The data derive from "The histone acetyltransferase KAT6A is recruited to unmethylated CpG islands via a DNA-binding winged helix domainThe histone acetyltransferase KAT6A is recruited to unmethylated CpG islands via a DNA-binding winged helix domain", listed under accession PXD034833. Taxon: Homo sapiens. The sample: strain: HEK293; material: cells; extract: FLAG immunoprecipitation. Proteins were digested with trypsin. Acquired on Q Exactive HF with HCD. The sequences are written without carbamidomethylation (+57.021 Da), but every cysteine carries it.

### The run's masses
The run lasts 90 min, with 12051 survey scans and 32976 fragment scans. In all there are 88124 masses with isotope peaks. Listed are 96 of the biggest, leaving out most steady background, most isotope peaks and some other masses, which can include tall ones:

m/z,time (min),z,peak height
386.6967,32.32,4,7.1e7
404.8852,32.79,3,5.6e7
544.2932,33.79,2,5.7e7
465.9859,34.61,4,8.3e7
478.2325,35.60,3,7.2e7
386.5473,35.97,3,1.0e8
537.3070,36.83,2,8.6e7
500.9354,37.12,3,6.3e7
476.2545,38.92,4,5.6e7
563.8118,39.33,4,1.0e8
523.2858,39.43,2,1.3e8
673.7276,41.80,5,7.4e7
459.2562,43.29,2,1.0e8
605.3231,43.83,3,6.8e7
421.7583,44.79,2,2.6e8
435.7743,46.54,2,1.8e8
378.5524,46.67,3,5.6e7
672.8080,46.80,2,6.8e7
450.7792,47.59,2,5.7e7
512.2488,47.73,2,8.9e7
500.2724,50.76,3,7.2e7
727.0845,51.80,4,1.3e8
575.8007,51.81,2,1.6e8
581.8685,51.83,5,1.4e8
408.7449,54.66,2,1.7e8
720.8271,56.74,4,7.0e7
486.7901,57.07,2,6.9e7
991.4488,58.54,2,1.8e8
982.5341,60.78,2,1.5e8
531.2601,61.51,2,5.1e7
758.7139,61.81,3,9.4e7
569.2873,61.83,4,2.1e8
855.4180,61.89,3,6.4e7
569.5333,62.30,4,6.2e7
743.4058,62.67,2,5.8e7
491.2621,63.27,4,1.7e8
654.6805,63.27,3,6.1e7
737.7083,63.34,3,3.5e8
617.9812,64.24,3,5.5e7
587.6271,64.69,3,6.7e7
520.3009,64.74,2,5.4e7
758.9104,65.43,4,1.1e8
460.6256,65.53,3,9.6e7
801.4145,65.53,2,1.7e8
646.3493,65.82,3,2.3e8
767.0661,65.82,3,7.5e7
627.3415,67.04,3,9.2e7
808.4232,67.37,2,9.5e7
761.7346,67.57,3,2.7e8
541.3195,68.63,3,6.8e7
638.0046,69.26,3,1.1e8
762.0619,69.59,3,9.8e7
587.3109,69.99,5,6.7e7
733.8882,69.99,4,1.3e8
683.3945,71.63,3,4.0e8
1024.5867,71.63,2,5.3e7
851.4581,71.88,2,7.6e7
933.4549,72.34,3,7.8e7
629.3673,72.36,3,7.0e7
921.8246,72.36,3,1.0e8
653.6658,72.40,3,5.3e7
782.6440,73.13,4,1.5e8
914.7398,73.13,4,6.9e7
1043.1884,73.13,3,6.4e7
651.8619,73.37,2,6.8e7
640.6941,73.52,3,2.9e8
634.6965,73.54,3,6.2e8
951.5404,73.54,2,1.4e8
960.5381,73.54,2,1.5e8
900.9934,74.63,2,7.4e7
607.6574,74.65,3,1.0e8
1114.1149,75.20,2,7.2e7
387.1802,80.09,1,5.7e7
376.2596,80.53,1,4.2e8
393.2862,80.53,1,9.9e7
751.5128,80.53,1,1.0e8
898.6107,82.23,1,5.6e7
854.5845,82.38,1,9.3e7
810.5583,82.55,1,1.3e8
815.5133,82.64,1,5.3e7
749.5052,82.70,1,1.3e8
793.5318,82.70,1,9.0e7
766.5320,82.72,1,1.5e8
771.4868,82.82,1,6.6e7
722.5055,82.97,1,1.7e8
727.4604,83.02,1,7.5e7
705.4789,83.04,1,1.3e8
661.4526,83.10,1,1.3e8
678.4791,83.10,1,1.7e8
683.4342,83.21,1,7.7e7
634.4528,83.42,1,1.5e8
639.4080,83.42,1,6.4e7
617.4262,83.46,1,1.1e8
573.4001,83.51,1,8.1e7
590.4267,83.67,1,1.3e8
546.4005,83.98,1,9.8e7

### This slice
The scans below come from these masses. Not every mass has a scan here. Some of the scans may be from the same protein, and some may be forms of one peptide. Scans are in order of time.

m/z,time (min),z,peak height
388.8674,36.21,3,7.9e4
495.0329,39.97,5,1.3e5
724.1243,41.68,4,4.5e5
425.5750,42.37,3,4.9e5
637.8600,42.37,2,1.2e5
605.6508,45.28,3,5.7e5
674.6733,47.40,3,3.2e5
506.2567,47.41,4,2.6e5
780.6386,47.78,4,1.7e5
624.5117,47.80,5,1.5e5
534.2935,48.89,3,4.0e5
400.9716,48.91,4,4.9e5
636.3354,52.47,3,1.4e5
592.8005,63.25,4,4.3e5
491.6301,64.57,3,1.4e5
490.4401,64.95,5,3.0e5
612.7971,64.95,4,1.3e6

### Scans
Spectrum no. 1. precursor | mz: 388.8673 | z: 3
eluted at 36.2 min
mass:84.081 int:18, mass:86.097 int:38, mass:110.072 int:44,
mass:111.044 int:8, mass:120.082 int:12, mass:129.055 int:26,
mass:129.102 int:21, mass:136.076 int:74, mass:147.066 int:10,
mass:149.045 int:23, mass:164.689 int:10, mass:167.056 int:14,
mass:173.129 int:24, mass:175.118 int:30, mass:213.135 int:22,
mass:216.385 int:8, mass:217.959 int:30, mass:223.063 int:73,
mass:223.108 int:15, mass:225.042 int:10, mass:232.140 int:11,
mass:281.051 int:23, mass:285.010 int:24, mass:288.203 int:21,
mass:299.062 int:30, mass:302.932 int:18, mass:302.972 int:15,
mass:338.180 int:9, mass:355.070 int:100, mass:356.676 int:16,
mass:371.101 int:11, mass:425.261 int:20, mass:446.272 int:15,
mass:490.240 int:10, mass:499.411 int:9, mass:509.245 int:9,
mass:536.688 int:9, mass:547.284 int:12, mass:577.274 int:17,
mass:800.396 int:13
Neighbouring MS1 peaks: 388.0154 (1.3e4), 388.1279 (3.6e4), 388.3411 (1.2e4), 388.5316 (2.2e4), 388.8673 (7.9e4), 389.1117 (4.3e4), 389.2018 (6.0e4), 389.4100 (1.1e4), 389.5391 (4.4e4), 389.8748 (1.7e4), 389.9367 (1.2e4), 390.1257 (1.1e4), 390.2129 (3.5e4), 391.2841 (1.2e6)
Peptide: AFRDSYHLR
Probability: 0.99
From: Vascular endothelial zinc finger 1 (VEZF1, Q14119)
Peak assignments:
mass:84.081 int:18 annotation:?, mass:86.097 int:38 annotation:L/I immonium, mass:110.072 int:44 annotation:H immonium,
mass:111.044 int:8 annotation:?, mass:120.082 int:12 annotation:F immonium, mass:129.055 int:26 annotation:?,
mass:129.102 int:21 annotation:?, mass:136.076 int:74 annotation:Y immonium, mass:147.066 int:10 annotation:?,
mass:149.045 int:23 annotation:?, mass:164.689 int:10 annotation:?, mass:167.056 int:14 annotation:?,
mass:173.129 int:24 annotation:?, mass:175.118 int:30 annotation:y1, mass:213.135 int:22 annotation:y3^2,
mass:216.385 int:8 annotation:?, mass:217.959 int:30 annotation:?, mass:223.063 int:73 annotation:?,
mass:223.108 int:15 annotation:?, mass:225.042 int:10 annotation:?, mass:232.140 int:11 annotation:?,
mass:281.051 int:23 annotation:?, mass:285.010 int:24 annotation:?, mass:288.203 int:21 annotation:y2,
mass:299.062 int:30 annotation:?, mass:302.932 int:18 annotation:?, mass:302.972 int:15 annotation:?,
mass:338.180 int:9 annotation:y5^2, mass:355.070 int:100 annotation:?, mass:356.676 int:16 annotation:?,
mass:371.101 int:11 annotation:?, mass:425.261 int:20 annotation:y3, mass:446.272 int:15 annotation:?,
mass:490.240 int:10 annotation:b4, mass:499.411 int:9 annotation:?, mass:509.245 int:9 annotation:?,
mass:536.688 int:9 annotation:?, mass:547.284 int:12 annotation:y8^2, mass:577.274 int:17 annotation:b5,
mass:800.396 int:13 annotation:?

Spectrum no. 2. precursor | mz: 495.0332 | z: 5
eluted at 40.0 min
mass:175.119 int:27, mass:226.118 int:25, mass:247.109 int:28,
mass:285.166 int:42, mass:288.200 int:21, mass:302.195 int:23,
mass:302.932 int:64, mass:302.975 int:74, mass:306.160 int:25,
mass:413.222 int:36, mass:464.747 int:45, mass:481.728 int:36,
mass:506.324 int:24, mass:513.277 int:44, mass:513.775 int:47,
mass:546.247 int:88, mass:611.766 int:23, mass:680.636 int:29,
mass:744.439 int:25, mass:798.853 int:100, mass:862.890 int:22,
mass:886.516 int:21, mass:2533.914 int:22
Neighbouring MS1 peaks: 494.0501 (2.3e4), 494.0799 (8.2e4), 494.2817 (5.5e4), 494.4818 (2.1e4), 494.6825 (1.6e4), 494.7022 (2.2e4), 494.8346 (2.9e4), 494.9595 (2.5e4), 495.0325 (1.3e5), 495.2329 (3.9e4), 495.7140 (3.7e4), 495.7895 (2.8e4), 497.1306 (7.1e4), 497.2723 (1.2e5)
Peptide: RQQEGFKPNYMENREQEMR with an M+1 precursor
Probability: 0.99
From: Paraspeckle component 1 (PSPC1, Q8WXF1)
Peak assignments:
mass:175.119 int:27 annotation:y1, mass:226.118 int:25 annotation:?, mass:247.109 int:28 annotation:?,
mass:285.166 int:42 annotation:b2, mass:288.200 int:21 annotation:?, mass:302.195 int:23 annotation:?,
mass:302.932 int:64 annotation:?, mass:302.975 int:74 annotation:?, mass:306.160 int:25 annotation:y2,
mass:413.222 int:36 annotation:b3, mass:464.747 int:45 annotation:?, mass:481.728 int:36 annotation:y7^2,
mass:506.324 int:24 annotation:?, mass:513.277 int:44 annotation:?, mass:513.775 int:47 annotation:?,
mass:546.247 int:88 annotation:y8^2, mass:611.766 int:23 annotation:y9^2, mass:680.636 int:29 annotation:?,
mass:744.439 int:25 annotation:?, mass:798.853 int:100 annotation:y12^2, mass:862.890 int:22 annotation:y13^2,
mass:886.516 int:21 annotation:?, mass:2533.914 int:22 annotation:?

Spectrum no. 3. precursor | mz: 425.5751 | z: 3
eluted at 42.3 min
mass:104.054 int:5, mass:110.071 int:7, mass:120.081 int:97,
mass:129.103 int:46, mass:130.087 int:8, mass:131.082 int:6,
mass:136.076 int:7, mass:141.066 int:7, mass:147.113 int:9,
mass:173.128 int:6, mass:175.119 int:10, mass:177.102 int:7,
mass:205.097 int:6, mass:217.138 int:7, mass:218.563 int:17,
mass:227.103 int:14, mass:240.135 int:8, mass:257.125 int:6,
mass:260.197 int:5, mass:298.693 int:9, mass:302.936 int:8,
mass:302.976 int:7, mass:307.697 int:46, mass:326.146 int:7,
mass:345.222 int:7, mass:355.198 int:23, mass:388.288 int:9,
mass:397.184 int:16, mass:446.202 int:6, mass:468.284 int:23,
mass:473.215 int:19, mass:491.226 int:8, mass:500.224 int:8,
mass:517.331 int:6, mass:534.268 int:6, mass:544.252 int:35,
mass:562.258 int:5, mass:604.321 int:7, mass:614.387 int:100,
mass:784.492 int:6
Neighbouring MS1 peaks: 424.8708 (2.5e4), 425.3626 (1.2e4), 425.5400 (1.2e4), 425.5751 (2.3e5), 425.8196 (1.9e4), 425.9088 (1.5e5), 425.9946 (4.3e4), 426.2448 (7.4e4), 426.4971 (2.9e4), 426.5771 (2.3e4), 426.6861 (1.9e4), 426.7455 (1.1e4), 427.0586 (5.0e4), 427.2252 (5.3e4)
Peptide: FGTGGAAVPEKIK
Probability: 0.99
From: Elongin-A (ELOA, Q14241)
Peak assignments:
mass:104.054 int:5 annotation:?, mass:110.071 int:7 annotation:?, mass:120.081 int:97 annotation:F immonium,
mass:129.103 int:46 annotation:y1-H2O, mass:130.087 int:8 annotation:y1-NH3, mass:131.082 int:6 annotation:?,
mass:136.076 int:7 annotation:?, mass:141.066 int:7 annotation:?, mass:147.113 int:9 annotation:y1,
mass:173.128 int:6 annotation:?, mass:175.119 int:10 annotation:?, mass:177.102 int:7 annotation:a2,
mass:205.097 int:6 annotation:b2, mass:217.138 int:7 annotation:?, mass:218.563 int:17 annotation:?,
mass:227.103 int:14 annotation:internal PE, mass:240.135 int:8 annotation:?, mass:257.125 int:6 annotation:internal GGAA,
mass:260.197 int:5 annotation:y2, mass:298.693 int:9 annotation:y5-H2O^2, mass:302.936 int:8 annotation:?,
mass:302.976 int:7 annotation:?, mass:307.697 int:46 annotation:y5^2, mass:326.146 int:7 annotation:?,
mass:345.222 int:7 annotation:?, mass:355.198 int:23 annotation:internal PEK, mass:388.288 int:9 annotation:y3,
mass:397.184 int:16 annotation:?, mass:446.202 int:6 annotation:?, mass:468.284 int:23 annotation:internal PEKI,
mass:473.215 int:19 annotation:b6-H2O, mass:491.226 int:8 annotation:b6, mass:500.224 int:8 annotation:?,
mass:517.331 int:6 annotation:y4, mass:534.268 int:6 annotation:a7, mass:544.252 int:35 annotation:b7-H2O,
mass:562.258 int:5 annotation:b7, mass:604.321 int:7 annotation:?, mass:614.387 int:100 annotation:y5,
mass:784.492 int:6 annotation:y7

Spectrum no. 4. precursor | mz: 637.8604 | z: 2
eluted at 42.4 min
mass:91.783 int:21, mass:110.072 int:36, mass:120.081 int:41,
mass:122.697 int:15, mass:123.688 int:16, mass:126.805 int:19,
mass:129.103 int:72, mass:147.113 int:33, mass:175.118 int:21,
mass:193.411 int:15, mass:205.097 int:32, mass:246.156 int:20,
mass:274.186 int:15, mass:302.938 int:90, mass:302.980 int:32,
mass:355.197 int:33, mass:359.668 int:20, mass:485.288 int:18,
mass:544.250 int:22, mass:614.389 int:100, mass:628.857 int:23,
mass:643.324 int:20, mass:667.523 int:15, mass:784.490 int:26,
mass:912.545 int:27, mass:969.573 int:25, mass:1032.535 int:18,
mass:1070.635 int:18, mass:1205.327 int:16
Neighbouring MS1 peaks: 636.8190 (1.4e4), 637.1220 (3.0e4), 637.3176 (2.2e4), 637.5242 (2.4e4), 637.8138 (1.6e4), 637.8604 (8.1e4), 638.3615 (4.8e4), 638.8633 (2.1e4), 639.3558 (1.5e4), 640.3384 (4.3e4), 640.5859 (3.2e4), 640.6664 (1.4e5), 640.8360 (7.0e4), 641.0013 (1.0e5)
Same neutral mass as scan 3, in a different charge state and at about the same time. Shared peaks include scan 3's b2, y1, y5 and y7.
Peptide: FGTGGAAVPEKIK
Probability: 0.99
From: Elongin-A (ELOA, Q14241)
Peak assignments:
mass:91.783 int:21 annotation:?, mass:110.072 int:36 annotation:?, mass:120.081 int:41 annotation:F immonium,
mass:122.697 int:15 annotation:?, mass:123.688 int:16 annotation:?, mass:126.805 int:19 annotation:?,
mass:129.103 int:72 annotation:y1-H2O, mass:147.113 int:33 annotation:y1, mass:175.118 int:21 annotation:?,
mass:193.411 int:15 annotation:?, mass:205.097 int:32 annotation:b2, mass:246.156 int:20 annotation:?,
mass:274.186 int:15 annotation:?, mass:302.938 int:90 annotation:?, mass:302.980 int:32 annotation:?,
mass:355.197 int:33 annotation:internal PEK, mass:359.668 int:20 annotation:?, mass:485.288 int:18 annotation:y10^2,
mass:544.250 int:22 annotation:b7-H2O, mass:614.389 int:100 annotation:y5, mass:628.857 int:23 annotation:prec-H2O^2,
mass:643.324 int:20 annotation:b8-H2O, mass:667.523 int:15 annotation:?, mass:784.490 int:26 annotation:y7,
mass:912.545 int:27 annotation:y9, mass:969.573 int:25 annotation:y10, mass:1032.535 int:18 annotation:?,
mass:1070.635 int:18 annotation:y11, mass:1205.327 int:16 annotation:?

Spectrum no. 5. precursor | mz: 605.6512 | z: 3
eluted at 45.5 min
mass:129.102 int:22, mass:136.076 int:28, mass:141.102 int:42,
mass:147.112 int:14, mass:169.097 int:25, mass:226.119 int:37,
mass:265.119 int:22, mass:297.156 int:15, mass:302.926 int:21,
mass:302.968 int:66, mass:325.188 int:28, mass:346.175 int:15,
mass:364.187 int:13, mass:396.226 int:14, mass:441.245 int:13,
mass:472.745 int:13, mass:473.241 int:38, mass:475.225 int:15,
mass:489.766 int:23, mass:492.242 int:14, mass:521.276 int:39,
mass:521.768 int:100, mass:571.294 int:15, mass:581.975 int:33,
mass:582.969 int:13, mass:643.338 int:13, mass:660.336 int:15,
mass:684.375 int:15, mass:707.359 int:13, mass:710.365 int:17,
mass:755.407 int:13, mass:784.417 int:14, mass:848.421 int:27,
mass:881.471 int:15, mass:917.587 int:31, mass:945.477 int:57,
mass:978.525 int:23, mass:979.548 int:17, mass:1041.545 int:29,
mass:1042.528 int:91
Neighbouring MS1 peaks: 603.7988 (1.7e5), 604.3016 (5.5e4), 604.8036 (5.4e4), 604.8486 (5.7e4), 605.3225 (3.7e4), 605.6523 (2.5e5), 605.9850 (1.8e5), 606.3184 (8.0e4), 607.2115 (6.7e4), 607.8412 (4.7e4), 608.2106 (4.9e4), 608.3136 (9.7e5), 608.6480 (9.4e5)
Peptide: APQVYTIPPPKEQ(deam)M(ox)AK
Probability: 0.90
Peak assignments:
mass:129.102 int:22 annotation:y1-H2O, mass:136.076 int:28 annotation:Y immonium, mass:141.102 int:42 annotation:a2,
mass:147.112 int:14 annotation:y1, mass:169.097 int:25 annotation:b2, mass:226.119 int:37 annotation:internal PQ,
mass:265.119 int:22 annotation:internal YT, mass:297.156 int:15 annotation:b3, mass:302.926 int:21 annotation:?,
mass:302.968 int:66 annotation:?, mass:325.188 int:28 annotation:internal PQV, mass:346.175 int:15 annotation:internal VYT-H2O,
mass:364.187 int:13 annotation:internal VYT, mass:396.226 int:14 annotation:b4, mass:441.245 int:13 annotation:y8-CH4SO^2,
mass:472.745 int:13 annotation:?, mass:473.241 int:38 annotation:y8^2, mass:475.225 int:15 annotation:?,
mass:489.766 int:23 annotation:y9-CH4SO^2, mass:492.242 int:14 annotation:?, mass:521.276 int:39 annotation:?,
mass:521.768 int:100 annotation:y9^2, mass:571.294 int:15 annotation:?, mass:581.975 int:33 annotation:y15^3,
mass:582.969 int:13 annotation:?, mass:643.338 int:13 annotation:?, mass:660.336 int:15 annotation:b6,
mass:684.375 int:15 annotation:?, mass:707.359 int:13 annotation:?, mass:710.365 int:17 annotation:y12^2,
mass:755.407 int:13 annotation:b7-H2O, mass:784.417 int:14 annotation:y7-CH4SO, mass:848.421 int:27 annotation:y7,
mass:881.471 int:15 annotation:y8-CH4SO, mass:917.587 int:31 annotation:?, mass:945.477 int:57 annotation:y8,
mass:978.525 int:23 annotation:y9-CH4SO, mass:979.548 int:17 annotation:?, mass:1041.545 int:29 annotation:?,
mass:1042.528 int:91 annotation:y9

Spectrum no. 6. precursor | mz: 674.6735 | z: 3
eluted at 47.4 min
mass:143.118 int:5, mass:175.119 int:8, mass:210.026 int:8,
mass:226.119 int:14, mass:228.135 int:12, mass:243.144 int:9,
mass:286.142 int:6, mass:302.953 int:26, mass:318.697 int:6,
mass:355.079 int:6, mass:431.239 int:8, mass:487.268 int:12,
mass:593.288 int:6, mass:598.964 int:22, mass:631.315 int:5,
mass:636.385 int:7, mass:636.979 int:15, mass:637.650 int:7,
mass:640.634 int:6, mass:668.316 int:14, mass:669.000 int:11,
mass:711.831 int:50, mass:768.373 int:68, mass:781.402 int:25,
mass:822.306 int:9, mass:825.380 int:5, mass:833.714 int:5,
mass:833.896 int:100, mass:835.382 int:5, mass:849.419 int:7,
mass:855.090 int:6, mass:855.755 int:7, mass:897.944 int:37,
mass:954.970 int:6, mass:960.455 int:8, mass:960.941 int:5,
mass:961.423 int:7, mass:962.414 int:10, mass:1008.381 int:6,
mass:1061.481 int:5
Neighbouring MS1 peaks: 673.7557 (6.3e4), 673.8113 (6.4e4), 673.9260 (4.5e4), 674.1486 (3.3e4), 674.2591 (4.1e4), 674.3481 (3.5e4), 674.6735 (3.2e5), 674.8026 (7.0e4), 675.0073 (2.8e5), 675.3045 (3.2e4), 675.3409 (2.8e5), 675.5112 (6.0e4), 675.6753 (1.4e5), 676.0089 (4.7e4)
Peptide: INKMLSCAGADRLQTGMR
Probability: 0.90
From: Large ribosomal subunit protein uL16 (RPL10, P27635) (or a close relative)
Peak assignments:
mass:143.118 int:5 annotation:?, mass:175.119 int:8 annotation:y1, mass:210.026 int:8 annotation:?,
mass:226.119 int:14 annotation:?, mass:228.135 int:12 annotation:b2, mass:243.144 int:9 annotation:internal NK,
mass:286.142 int:6 annotation:?, mass:302.953 int:26 annotation:?, mass:318.697 int:6 annotation:?,
mass:355.079 int:6 annotation:?, mass:431.239 int:8 annotation:y7^2, mass:487.268 int:12 annotation:b4,
mass:593.288 int:6 annotation:?, mass:598.964 int:22 annotation:y16^3, mass:631.315 int:5 annotation:?,
mass:636.385 int:7 annotation:?, mass:636.979 int:15 annotation:y17^3, mass:637.650 int:7 annotation:?,
mass:640.634 int:6 annotation:?, mass:668.316 int:14 annotation:y12^2, mass:669.000 int:11 annotation:prec-NH3^3,
mass:711.831 int:50 annotation:y13^2, mass:768.373 int:68 annotation:y14^2, mass:781.402 int:25 annotation:?,
mass:822.306 int:9 annotation:?, mass:825.380 int:5 annotation:y15-NH3^2, mass:833.714 int:5 annotation:?,
mass:833.896 int:100 annotation:y15^2, mass:835.382 int:5 annotation:?, mass:849.419 int:7 annotation:?,
mass:855.090 int:6 annotation:?, mass:855.755 int:7 annotation:?, mass:897.944 int:37 annotation:y16^2,
mass:954.970 int:6 annotation:y17^2, mass:960.455 int:8 annotation:?, mass:960.941 int:5 annotation:?,
mass:961.423 int:7 annotation:?, mass:962.414 int:10 annotation:?, mass:1008.381 int:6 annotation:?,
mass:1061.481 int:5 annotation:?

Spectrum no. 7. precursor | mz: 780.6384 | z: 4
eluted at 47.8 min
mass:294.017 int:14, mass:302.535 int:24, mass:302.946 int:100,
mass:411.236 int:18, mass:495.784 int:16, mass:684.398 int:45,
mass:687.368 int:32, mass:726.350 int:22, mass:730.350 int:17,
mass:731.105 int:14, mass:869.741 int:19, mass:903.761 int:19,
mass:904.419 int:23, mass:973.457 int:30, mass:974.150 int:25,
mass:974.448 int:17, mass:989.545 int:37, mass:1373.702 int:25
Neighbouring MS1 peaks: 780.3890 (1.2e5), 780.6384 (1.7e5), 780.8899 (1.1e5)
Peptide: AKPLTSTSESHSGTLSCPSAEPAHPLGELR with an M+2 precursor
Probability: 0.60
Runners-up: something unlisted (0.40)
From: Zinc finger and BTB domain-containing protein 39 (ZBTB39, O15060), if the peptide is right
Peak assignments:
mass:294.017 int:14 annotation:?, mass:302.535 int:24 annotation:?, mass:302.946 int:100 annotation:?,
mass:411.236 int:18 annotation:y7^2, mass:495.784 int:16 annotation:?, mass:684.398 int:45 annotation:y6,
mass:687.368 int:32 annotation:y13^2, mass:726.350 int:22 annotation:?, mass:730.350 int:17 annotation:y28^4,
mass:731.105 int:14 annotation:?, mass:869.741 int:19 annotation:y25^3, mass:903.761 int:19 annotation:?,
mass:904.419 int:23 annotation:?, mass:973.457 int:30 annotation:y28^3, mass:974.150 int:25 annotation:?,
mass:974.448 int:17 annotation:?, mass:989.545 int:37 annotation:y9, mass:1373.702 int:25 annotation:y13

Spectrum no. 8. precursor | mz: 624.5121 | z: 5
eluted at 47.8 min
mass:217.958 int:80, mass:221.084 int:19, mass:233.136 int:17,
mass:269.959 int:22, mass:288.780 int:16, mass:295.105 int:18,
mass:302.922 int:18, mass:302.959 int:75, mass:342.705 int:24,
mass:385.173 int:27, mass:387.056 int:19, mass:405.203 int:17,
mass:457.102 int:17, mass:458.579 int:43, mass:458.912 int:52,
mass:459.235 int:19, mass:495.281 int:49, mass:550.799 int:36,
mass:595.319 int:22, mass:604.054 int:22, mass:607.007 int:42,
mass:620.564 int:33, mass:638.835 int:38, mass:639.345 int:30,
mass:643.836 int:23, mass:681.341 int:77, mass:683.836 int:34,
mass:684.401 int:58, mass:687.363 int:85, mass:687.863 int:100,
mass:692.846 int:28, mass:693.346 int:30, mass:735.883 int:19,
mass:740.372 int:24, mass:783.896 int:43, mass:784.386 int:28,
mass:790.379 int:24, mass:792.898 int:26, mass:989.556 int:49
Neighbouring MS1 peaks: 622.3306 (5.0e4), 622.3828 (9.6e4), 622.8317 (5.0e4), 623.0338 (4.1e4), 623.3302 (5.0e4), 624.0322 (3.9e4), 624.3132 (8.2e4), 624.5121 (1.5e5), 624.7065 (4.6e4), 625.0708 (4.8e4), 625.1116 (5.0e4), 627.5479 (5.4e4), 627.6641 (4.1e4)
Peptide: AKPLTSTSESHSGTLSCPSAEPAHPLGELR with an M+1 precursor
Probability: 0.60
Runners-up: something unlisted (0.40)
From: Zinc finger and BTB domain-containing protein 39 (ZBTB39, O15060), if the peptide is right
Peak assignments:
mass:217.958 int:80 annotation:?, mass:221.084 int:19 annotation:?, mass:233.136 int:17 annotation:?,
mass:269.959 int:22 annotation:?, mass:288.780 int:16 annotation:?, mass:295.105 int:18 annotation:?,
mass:302.922 int:18 annotation:?, mass:302.959 int:75 annotation:?, mass:342.705 int:24 annotation:y6^2,
mass:385.173 int:27 annotation:internal PSAE, mass:387.056 int:19 annotation:?, mass:405.203 int:17 annotation:?,
mass:457.102 int:17 annotation:?, mass:458.579 int:43 annotation:y13^3, mass:458.912 int:52 annotation:y13^3 13C,
mass:459.235 int:19 annotation:?, mass:495.281 int:49 annotation:y9^2, mass:550.799 int:36 annotation:y10-H2O^2,
mass:595.319 int:22 annotation:y11^2, mass:604.054 int:22 annotation:?, mass:607.007 int:42 annotation:?,
mass:620.564 int:33 annotation:?, mass:638.835 int:38 annotation:y12^2, mass:639.345 int:30 annotation:?,
mass:643.836 int:23 annotation:?, mass:681.341 int:77 annotation:?, mass:683.836 int:34 annotation:b14-H2O^2,
mass:684.401 int:58 annotation:y6, mass:687.363 int:85 annotation:y13^2, mass:687.863 int:100 annotation:y13^2 13C,
mass:692.846 int:28 annotation:b14^2, mass:693.346 int:30 annotation:b14^2 13C, mass:735.883 int:19 annotation:?,
mass:740.372 int:24 annotation:b15-H2O^2, mass:783.896 int:43 annotation:b16-H2O^2, mass:784.386 int:28 annotation:b16-NH3^2,
mass:790.379 int:24 annotation:?, mass:792.898 int:26 annotation:b16^2, mass:989.556 int:49 annotation:y9

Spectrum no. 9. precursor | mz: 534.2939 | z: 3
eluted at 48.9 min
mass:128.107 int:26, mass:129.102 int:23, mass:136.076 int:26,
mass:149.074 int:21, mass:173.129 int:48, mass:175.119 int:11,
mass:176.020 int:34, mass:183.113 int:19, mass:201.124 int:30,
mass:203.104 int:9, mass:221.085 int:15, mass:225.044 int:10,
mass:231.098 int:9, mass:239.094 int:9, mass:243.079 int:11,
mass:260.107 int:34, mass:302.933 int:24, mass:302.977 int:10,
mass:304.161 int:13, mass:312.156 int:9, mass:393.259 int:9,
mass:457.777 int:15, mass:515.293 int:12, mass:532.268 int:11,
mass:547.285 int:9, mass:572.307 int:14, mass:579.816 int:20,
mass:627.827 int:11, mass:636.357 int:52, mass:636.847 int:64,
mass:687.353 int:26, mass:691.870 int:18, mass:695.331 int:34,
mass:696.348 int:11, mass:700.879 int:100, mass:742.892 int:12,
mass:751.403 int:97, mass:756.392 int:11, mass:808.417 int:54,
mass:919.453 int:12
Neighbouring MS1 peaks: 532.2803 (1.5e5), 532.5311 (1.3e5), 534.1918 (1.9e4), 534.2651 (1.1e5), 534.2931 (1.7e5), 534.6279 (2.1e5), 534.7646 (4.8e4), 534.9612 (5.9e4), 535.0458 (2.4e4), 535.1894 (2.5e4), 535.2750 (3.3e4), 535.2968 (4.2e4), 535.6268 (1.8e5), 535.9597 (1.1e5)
Peptide: VTELEDEVRNLRK
Probability: 0.99
From: WD repeat-containing protein 18 (WDR18, Q9BV38)
Peak assignments:
mass:128.107 int:26 annotation:?, mass:129.102 int:23 annotation:y1-H2O, mass:136.076 int:26 annotation:?,
mass:149.074 int:21 annotation:?, mass:173.129 int:48 annotation:a2, mass:175.119 int:11 annotation:?,
mass:176.020 int:34 annotation:?, mass:183.113 int:19 annotation:b2-H2O, mass:201.124 int:30 annotation:b2,
mass:203.104 int:9 annotation:internal TE-CO, mass:221.085 int:15 annotation:?, mass:225.044 int:10 annotation:?,
mass:231.098 int:9 annotation:internal TE, mass:239.094 int:9 annotation:?, mass:243.079 int:11 annotation:?,
mass:260.107 int:34 annotation:?, mass:302.933 int:24 annotation:?, mass:302.977 int:10 annotation:?,
mass:304.161 int:13 annotation:?, mass:312.156 int:9 annotation:b3-H2O, mass:393.259 int:9 annotation:y6^2,
mass:457.777 int:15 annotation:y7^2, mass:515.293 int:12 annotation:y8^2, mass:532.268 int:11 annotation:?,
mass:547.285 int:9 annotation:?, mass:572.307 int:14 annotation:?, mass:579.816 int:20 annotation:y9^2,
mass:627.827 int:11 annotation:?, mass:636.357 int:52 annotation:y10^2, mass:636.847 int:64 annotation:?,
mass:687.353 int:26 annotation:?, mass:691.870 int:18 annotation:y11-H2O^2, mass:695.331 int:34 annotation:?,
mass:696.348 int:11 annotation:?, mass:700.879 int:100 annotation:y11^2, mass:742.892 int:12 annotation:y12-NH3^2,
mass:751.403 int:97 annotation:y12^2, mass:756.392 int:11 annotation:?, mass:808.417 int:54 annotation:?,
mass:919.453 int:12 annotation:?

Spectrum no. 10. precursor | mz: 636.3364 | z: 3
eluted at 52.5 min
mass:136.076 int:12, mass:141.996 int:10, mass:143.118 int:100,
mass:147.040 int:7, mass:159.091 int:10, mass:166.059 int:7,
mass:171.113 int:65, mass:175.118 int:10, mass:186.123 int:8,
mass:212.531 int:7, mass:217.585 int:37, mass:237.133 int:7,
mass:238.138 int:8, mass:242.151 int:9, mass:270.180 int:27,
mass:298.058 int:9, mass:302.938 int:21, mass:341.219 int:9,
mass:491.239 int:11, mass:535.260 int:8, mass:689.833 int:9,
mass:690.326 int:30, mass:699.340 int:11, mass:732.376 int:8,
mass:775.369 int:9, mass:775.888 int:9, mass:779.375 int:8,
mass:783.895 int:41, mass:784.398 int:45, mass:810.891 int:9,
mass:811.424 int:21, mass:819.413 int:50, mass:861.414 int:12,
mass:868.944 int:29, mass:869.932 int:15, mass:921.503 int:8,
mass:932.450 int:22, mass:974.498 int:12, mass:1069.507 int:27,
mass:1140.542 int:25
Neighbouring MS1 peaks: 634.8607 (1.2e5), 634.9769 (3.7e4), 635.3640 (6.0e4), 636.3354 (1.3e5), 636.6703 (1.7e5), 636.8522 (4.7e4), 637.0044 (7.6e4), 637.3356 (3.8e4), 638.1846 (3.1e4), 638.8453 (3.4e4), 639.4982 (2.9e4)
Peptide: AVVAGIQQAHAEQLANMR
Probability: 0.99
From: MAP kinase-activated protein kinase 5 (MAPKAPK5, Q8IW41)
Peak assignments:
mass:136.076 int:12 annotation:?, mass:141.996 int:10 annotation:?, mass:143.118 int:100 annotation:a2,
mass:147.040 int:7 annotation:?, mass:159.091 int:10 annotation:?, mass:166.059 int:7 annotation:?,
mass:171.113 int:65 annotation:b2, mass:175.118 int:10 annotation:y1, mass:186.123 int:8 annotation:?,
mass:212.531 int:7 annotation:?, mass:217.585 int:37 annotation:?, mass:237.133 int:7 annotation:?,
mass:238.138 int:8 annotation:?, mass:242.151 int:9 annotation:internal IQ, mass:270.180 int:27 annotation:b3,
mass:298.058 int:9 annotation:?, mass:302.938 int:21 annotation:?, mass:341.219 int:9 annotation:b4,
mass:491.239 int:11 annotation:y4, mass:535.260 int:8 annotation:y9^2, mass:689.833 int:9 annotation:y12-H2O^2,
mass:690.326 int:30 annotation:y12-NH3^2, mass:699.340 int:11 annotation:?, mass:732.376 int:8 annotation:y6,
mass:775.369 int:9 annotation:y14-NH3^2, mass:775.888 int:9 annotation:?, mass:779.375 int:8 annotation:?,
mass:783.895 int:41 annotation:y14^2, mass:784.398 int:45 annotation:y14^2 13C, mass:810.891 int:9 annotation:y15-NH3^2,
mass:811.424 int:21 annotation:?, mass:819.413 int:50 annotation:y15^2, mass:861.414 int:12 annotation:y7,
mass:868.944 int:29 annotation:y16^2, mass:869.932 int:15 annotation:?, mass:921.503 int:8 annotation:?,
mass:932.450 int:22 annotation:y8, mass:974.498 int:12 annotation:?, mass:1069.507 int:27 annotation:y9,
mass:1140.542 int:25 annotation:y10

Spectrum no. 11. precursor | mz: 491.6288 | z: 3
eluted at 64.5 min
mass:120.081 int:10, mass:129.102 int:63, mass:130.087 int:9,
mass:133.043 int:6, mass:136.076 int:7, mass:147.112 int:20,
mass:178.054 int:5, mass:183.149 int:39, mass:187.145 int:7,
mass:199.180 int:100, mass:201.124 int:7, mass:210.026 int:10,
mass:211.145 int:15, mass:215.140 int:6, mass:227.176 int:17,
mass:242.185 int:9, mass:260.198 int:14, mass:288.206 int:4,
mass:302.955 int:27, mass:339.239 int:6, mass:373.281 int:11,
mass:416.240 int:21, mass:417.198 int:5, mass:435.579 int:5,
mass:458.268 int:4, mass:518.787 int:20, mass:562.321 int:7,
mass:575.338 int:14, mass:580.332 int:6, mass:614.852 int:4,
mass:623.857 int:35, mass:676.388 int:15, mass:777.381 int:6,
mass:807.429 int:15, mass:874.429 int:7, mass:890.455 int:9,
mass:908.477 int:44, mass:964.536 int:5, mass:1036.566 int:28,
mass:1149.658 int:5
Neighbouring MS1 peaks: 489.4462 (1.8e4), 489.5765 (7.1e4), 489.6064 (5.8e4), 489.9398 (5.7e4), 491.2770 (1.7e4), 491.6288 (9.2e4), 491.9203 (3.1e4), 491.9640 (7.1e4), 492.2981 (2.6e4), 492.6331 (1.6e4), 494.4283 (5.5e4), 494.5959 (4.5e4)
Peptide: LIPLKTMTSDILK
Probability: 0.99
From: Mitotic spindle assembly checkpoint protein MAD2B (MAD2L2, Q9UI95)
Peak assignments:
mass:120.081 int:10 annotation:?, mass:129.102 int:63 annotation:y1-H2O, mass:130.087 int:9 annotation:y1-NH3,
mass:133.043 int:6 annotation:?, mass:136.076 int:7 annotation:?, mass:147.112 int:20 annotation:y1,
mass:178.054 int:5 annotation:?, mass:183.149 int:39 annotation:internal IP-CO, mass:187.145 int:7 annotation:y3^2,
mass:199.180 int:100 annotation:a2, mass:201.124 int:7 annotation:?, mass:210.026 int:10 annotation:?,
mass:211.145 int:15 annotation:internal IP, mass:215.140 int:6 annotation:?, mass:227.176 int:17 annotation:b2,
mass:242.185 int:9 annotation:y2-H2O, mass:260.198 int:14 annotation:y2, mass:288.206 int:4 annotation:?,
mass:302.955 int:27 annotation:?, mass:339.239 int:6 annotation:internal PLK, mass:373.281 int:11 annotation:y3,
mass:416.240 int:21 annotation:y11^3, mass:417.198 int:5 annotation:internal TSDI, mass:435.579 int:5 annotation:?,
mass:458.268 int:4 annotation:?, mass:518.787 int:20 annotation:y9^2, mass:562.321 int:7 annotation:?,
mass:575.338 int:14 annotation:y5, mass:580.332 int:6 annotation:?, mass:614.852 int:4 annotation:y11-H2O^2,
mass:623.857 int:35 annotation:y11^2, mass:676.388 int:15 annotation:y6, mass:777.381 int:6 annotation:?,
mass:807.429 int:15 annotation:y7, mass:874.429 int:7 annotation:?, mass:890.455 int:9 annotation:y8-H2O,
mass:908.477 int:44 annotation:y8, mass:964.536 int:5 annotation:?, mass:1036.566 int:28 annotation:y9,
mass:1149.658 int:5 annotation:y10

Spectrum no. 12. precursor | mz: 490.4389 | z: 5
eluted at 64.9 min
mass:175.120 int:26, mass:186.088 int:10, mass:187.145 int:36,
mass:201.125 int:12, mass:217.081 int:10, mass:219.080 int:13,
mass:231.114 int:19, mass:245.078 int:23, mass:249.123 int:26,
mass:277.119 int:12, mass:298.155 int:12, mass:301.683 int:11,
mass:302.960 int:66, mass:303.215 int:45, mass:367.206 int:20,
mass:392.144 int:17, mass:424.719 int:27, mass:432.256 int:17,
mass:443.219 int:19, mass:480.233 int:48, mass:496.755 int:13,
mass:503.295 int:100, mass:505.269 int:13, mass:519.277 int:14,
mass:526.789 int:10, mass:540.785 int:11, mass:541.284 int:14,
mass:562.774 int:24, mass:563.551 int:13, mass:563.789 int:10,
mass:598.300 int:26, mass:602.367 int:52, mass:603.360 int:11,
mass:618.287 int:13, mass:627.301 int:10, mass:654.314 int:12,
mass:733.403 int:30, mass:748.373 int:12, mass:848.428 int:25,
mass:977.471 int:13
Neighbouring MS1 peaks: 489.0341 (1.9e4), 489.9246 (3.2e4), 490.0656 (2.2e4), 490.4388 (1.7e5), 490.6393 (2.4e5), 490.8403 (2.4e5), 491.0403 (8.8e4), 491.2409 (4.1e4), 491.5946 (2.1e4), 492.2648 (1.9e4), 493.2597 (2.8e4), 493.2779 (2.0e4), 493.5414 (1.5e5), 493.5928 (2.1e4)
Peptide: KWGFTKFNADEFEDMVAEKR
Probability: 0.99
From: Large ribosomal subunit protein uL16 (RPL10, P27635)
Peak assignments:
mass:175.120 int:26 annotation:y1, mass:186.088 int:10 annotation:internal NA, mass:187.145 int:36 annotation:?,
mass:201.125 int:12 annotation:?, mass:217.081 int:10 annotation:internal DE-CO, mass:219.080 int:13 annotation:?,
mass:231.114 int:19 annotation:internal FT-H2O, mass:245.078 int:23 annotation:internal DE, mass:249.123 int:26 annotation:internal FT,
mass:277.119 int:12 annotation:internal EF, mass:298.155 int:12 annotation:b2-NH3, mass:301.683 int:11 annotation:y5^2,
mass:302.960 int:66 annotation:?, mass:303.215 int:45 annotation:y2, mass:367.206 int:20 annotation:y6^2,
mass:392.144 int:17 annotation:internal DEF, mass:424.719 int:27 annotation:y7^2, mass:432.256 int:17 annotation:y3,
mass:443.219 int:19 annotation:?, mass:480.233 int:48 annotation:y8-H2O^2, mass:496.755 int:13 annotation:b8-NH3^2,
mass:503.295 int:100 annotation:y4, mass:505.269 int:13 annotation:b8^2, mass:519.277 int:14 annotation:b4,
mass:526.789 int:10 annotation:?, mass:540.785 int:11 annotation:b9^2, mass:541.284 int:14 annotation:b9^2 13C,
mass:562.774 int:24 annotation:y9^2, mass:563.551 int:13 annotation:?, mass:563.789 int:10 annotation:?,
mass:598.300 int:26 annotation:b10^2, mass:602.367 int:52 annotation:y5, mass:603.360 int:11 annotation:?,
mass:618.287 int:13 annotation:y10-H2O^2, mass:627.301 int:10 annotation:y10^2, mass:654.314 int:12 annotation:b11-NH3^2,
mass:733.403 int:30 annotation:y6, mass:748.373 int:12 annotation:?, mass:848.428 int:25 annotation:y7,
mass:977.471 int:13 annotation:y8

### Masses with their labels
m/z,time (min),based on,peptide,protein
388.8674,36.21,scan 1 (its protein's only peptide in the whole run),AFRDSYHLR,VEZF1 (rests on one peptide)
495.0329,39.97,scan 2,RQQEGFKPNYMENREQEMR with an M+1 precursor,PSPC1
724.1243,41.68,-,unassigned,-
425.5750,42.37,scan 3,FGTGGAAVPEKIK,ELOA
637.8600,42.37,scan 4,FGTGGAAVPEKIK,ELOA
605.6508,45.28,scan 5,APQVYTIPPPKEQ(deam)M(ox)AK,-
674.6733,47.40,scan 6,INKMLSCAGADRLQTGMR,RPL10 (or a close relative)
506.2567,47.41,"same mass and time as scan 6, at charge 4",INKMLSCAGADRLQTGMR,RPL10 (or a close relative)
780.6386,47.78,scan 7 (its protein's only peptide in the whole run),AKPLTSTSESHSGTLSCPSAEPAHPLGELR with an M+2 precursor (uncertain),"ZBTB39, if the peptide is right (rests on one peptide)"
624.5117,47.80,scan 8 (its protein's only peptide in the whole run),AKPLTSTSESHSGTLSCPSAEPAHPLGELR with an M+1 precursor (uncertain),"ZBTB39, if the peptide is right (rests on one peptide)"
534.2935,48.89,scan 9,VTELEDEVRNLRK,WDR18
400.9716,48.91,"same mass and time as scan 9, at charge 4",VTELEDEVRNLRK,WDR18
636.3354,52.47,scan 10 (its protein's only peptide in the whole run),AVVAGIQQAHAEQLANMR,MAPKAPK5 (rests on one peptide)
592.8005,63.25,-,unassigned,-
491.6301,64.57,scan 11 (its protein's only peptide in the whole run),LIPLKTMTSDILK,MAD2L2 (rests on one peptide)
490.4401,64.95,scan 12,KWGFTKFNADEFEDMVAEKR,RPL10
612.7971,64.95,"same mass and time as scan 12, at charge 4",KWGFTKFNADEFEDMVAEKR,RPL10

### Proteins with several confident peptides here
- Scans 6 and 12: 2 peptides of Large ribosomal subunit protein uL16 (RPL10, P27635). These scans cover residues 99-116 and 170-189 of its 214 residues. 1 of the peptides could also come from a close relative.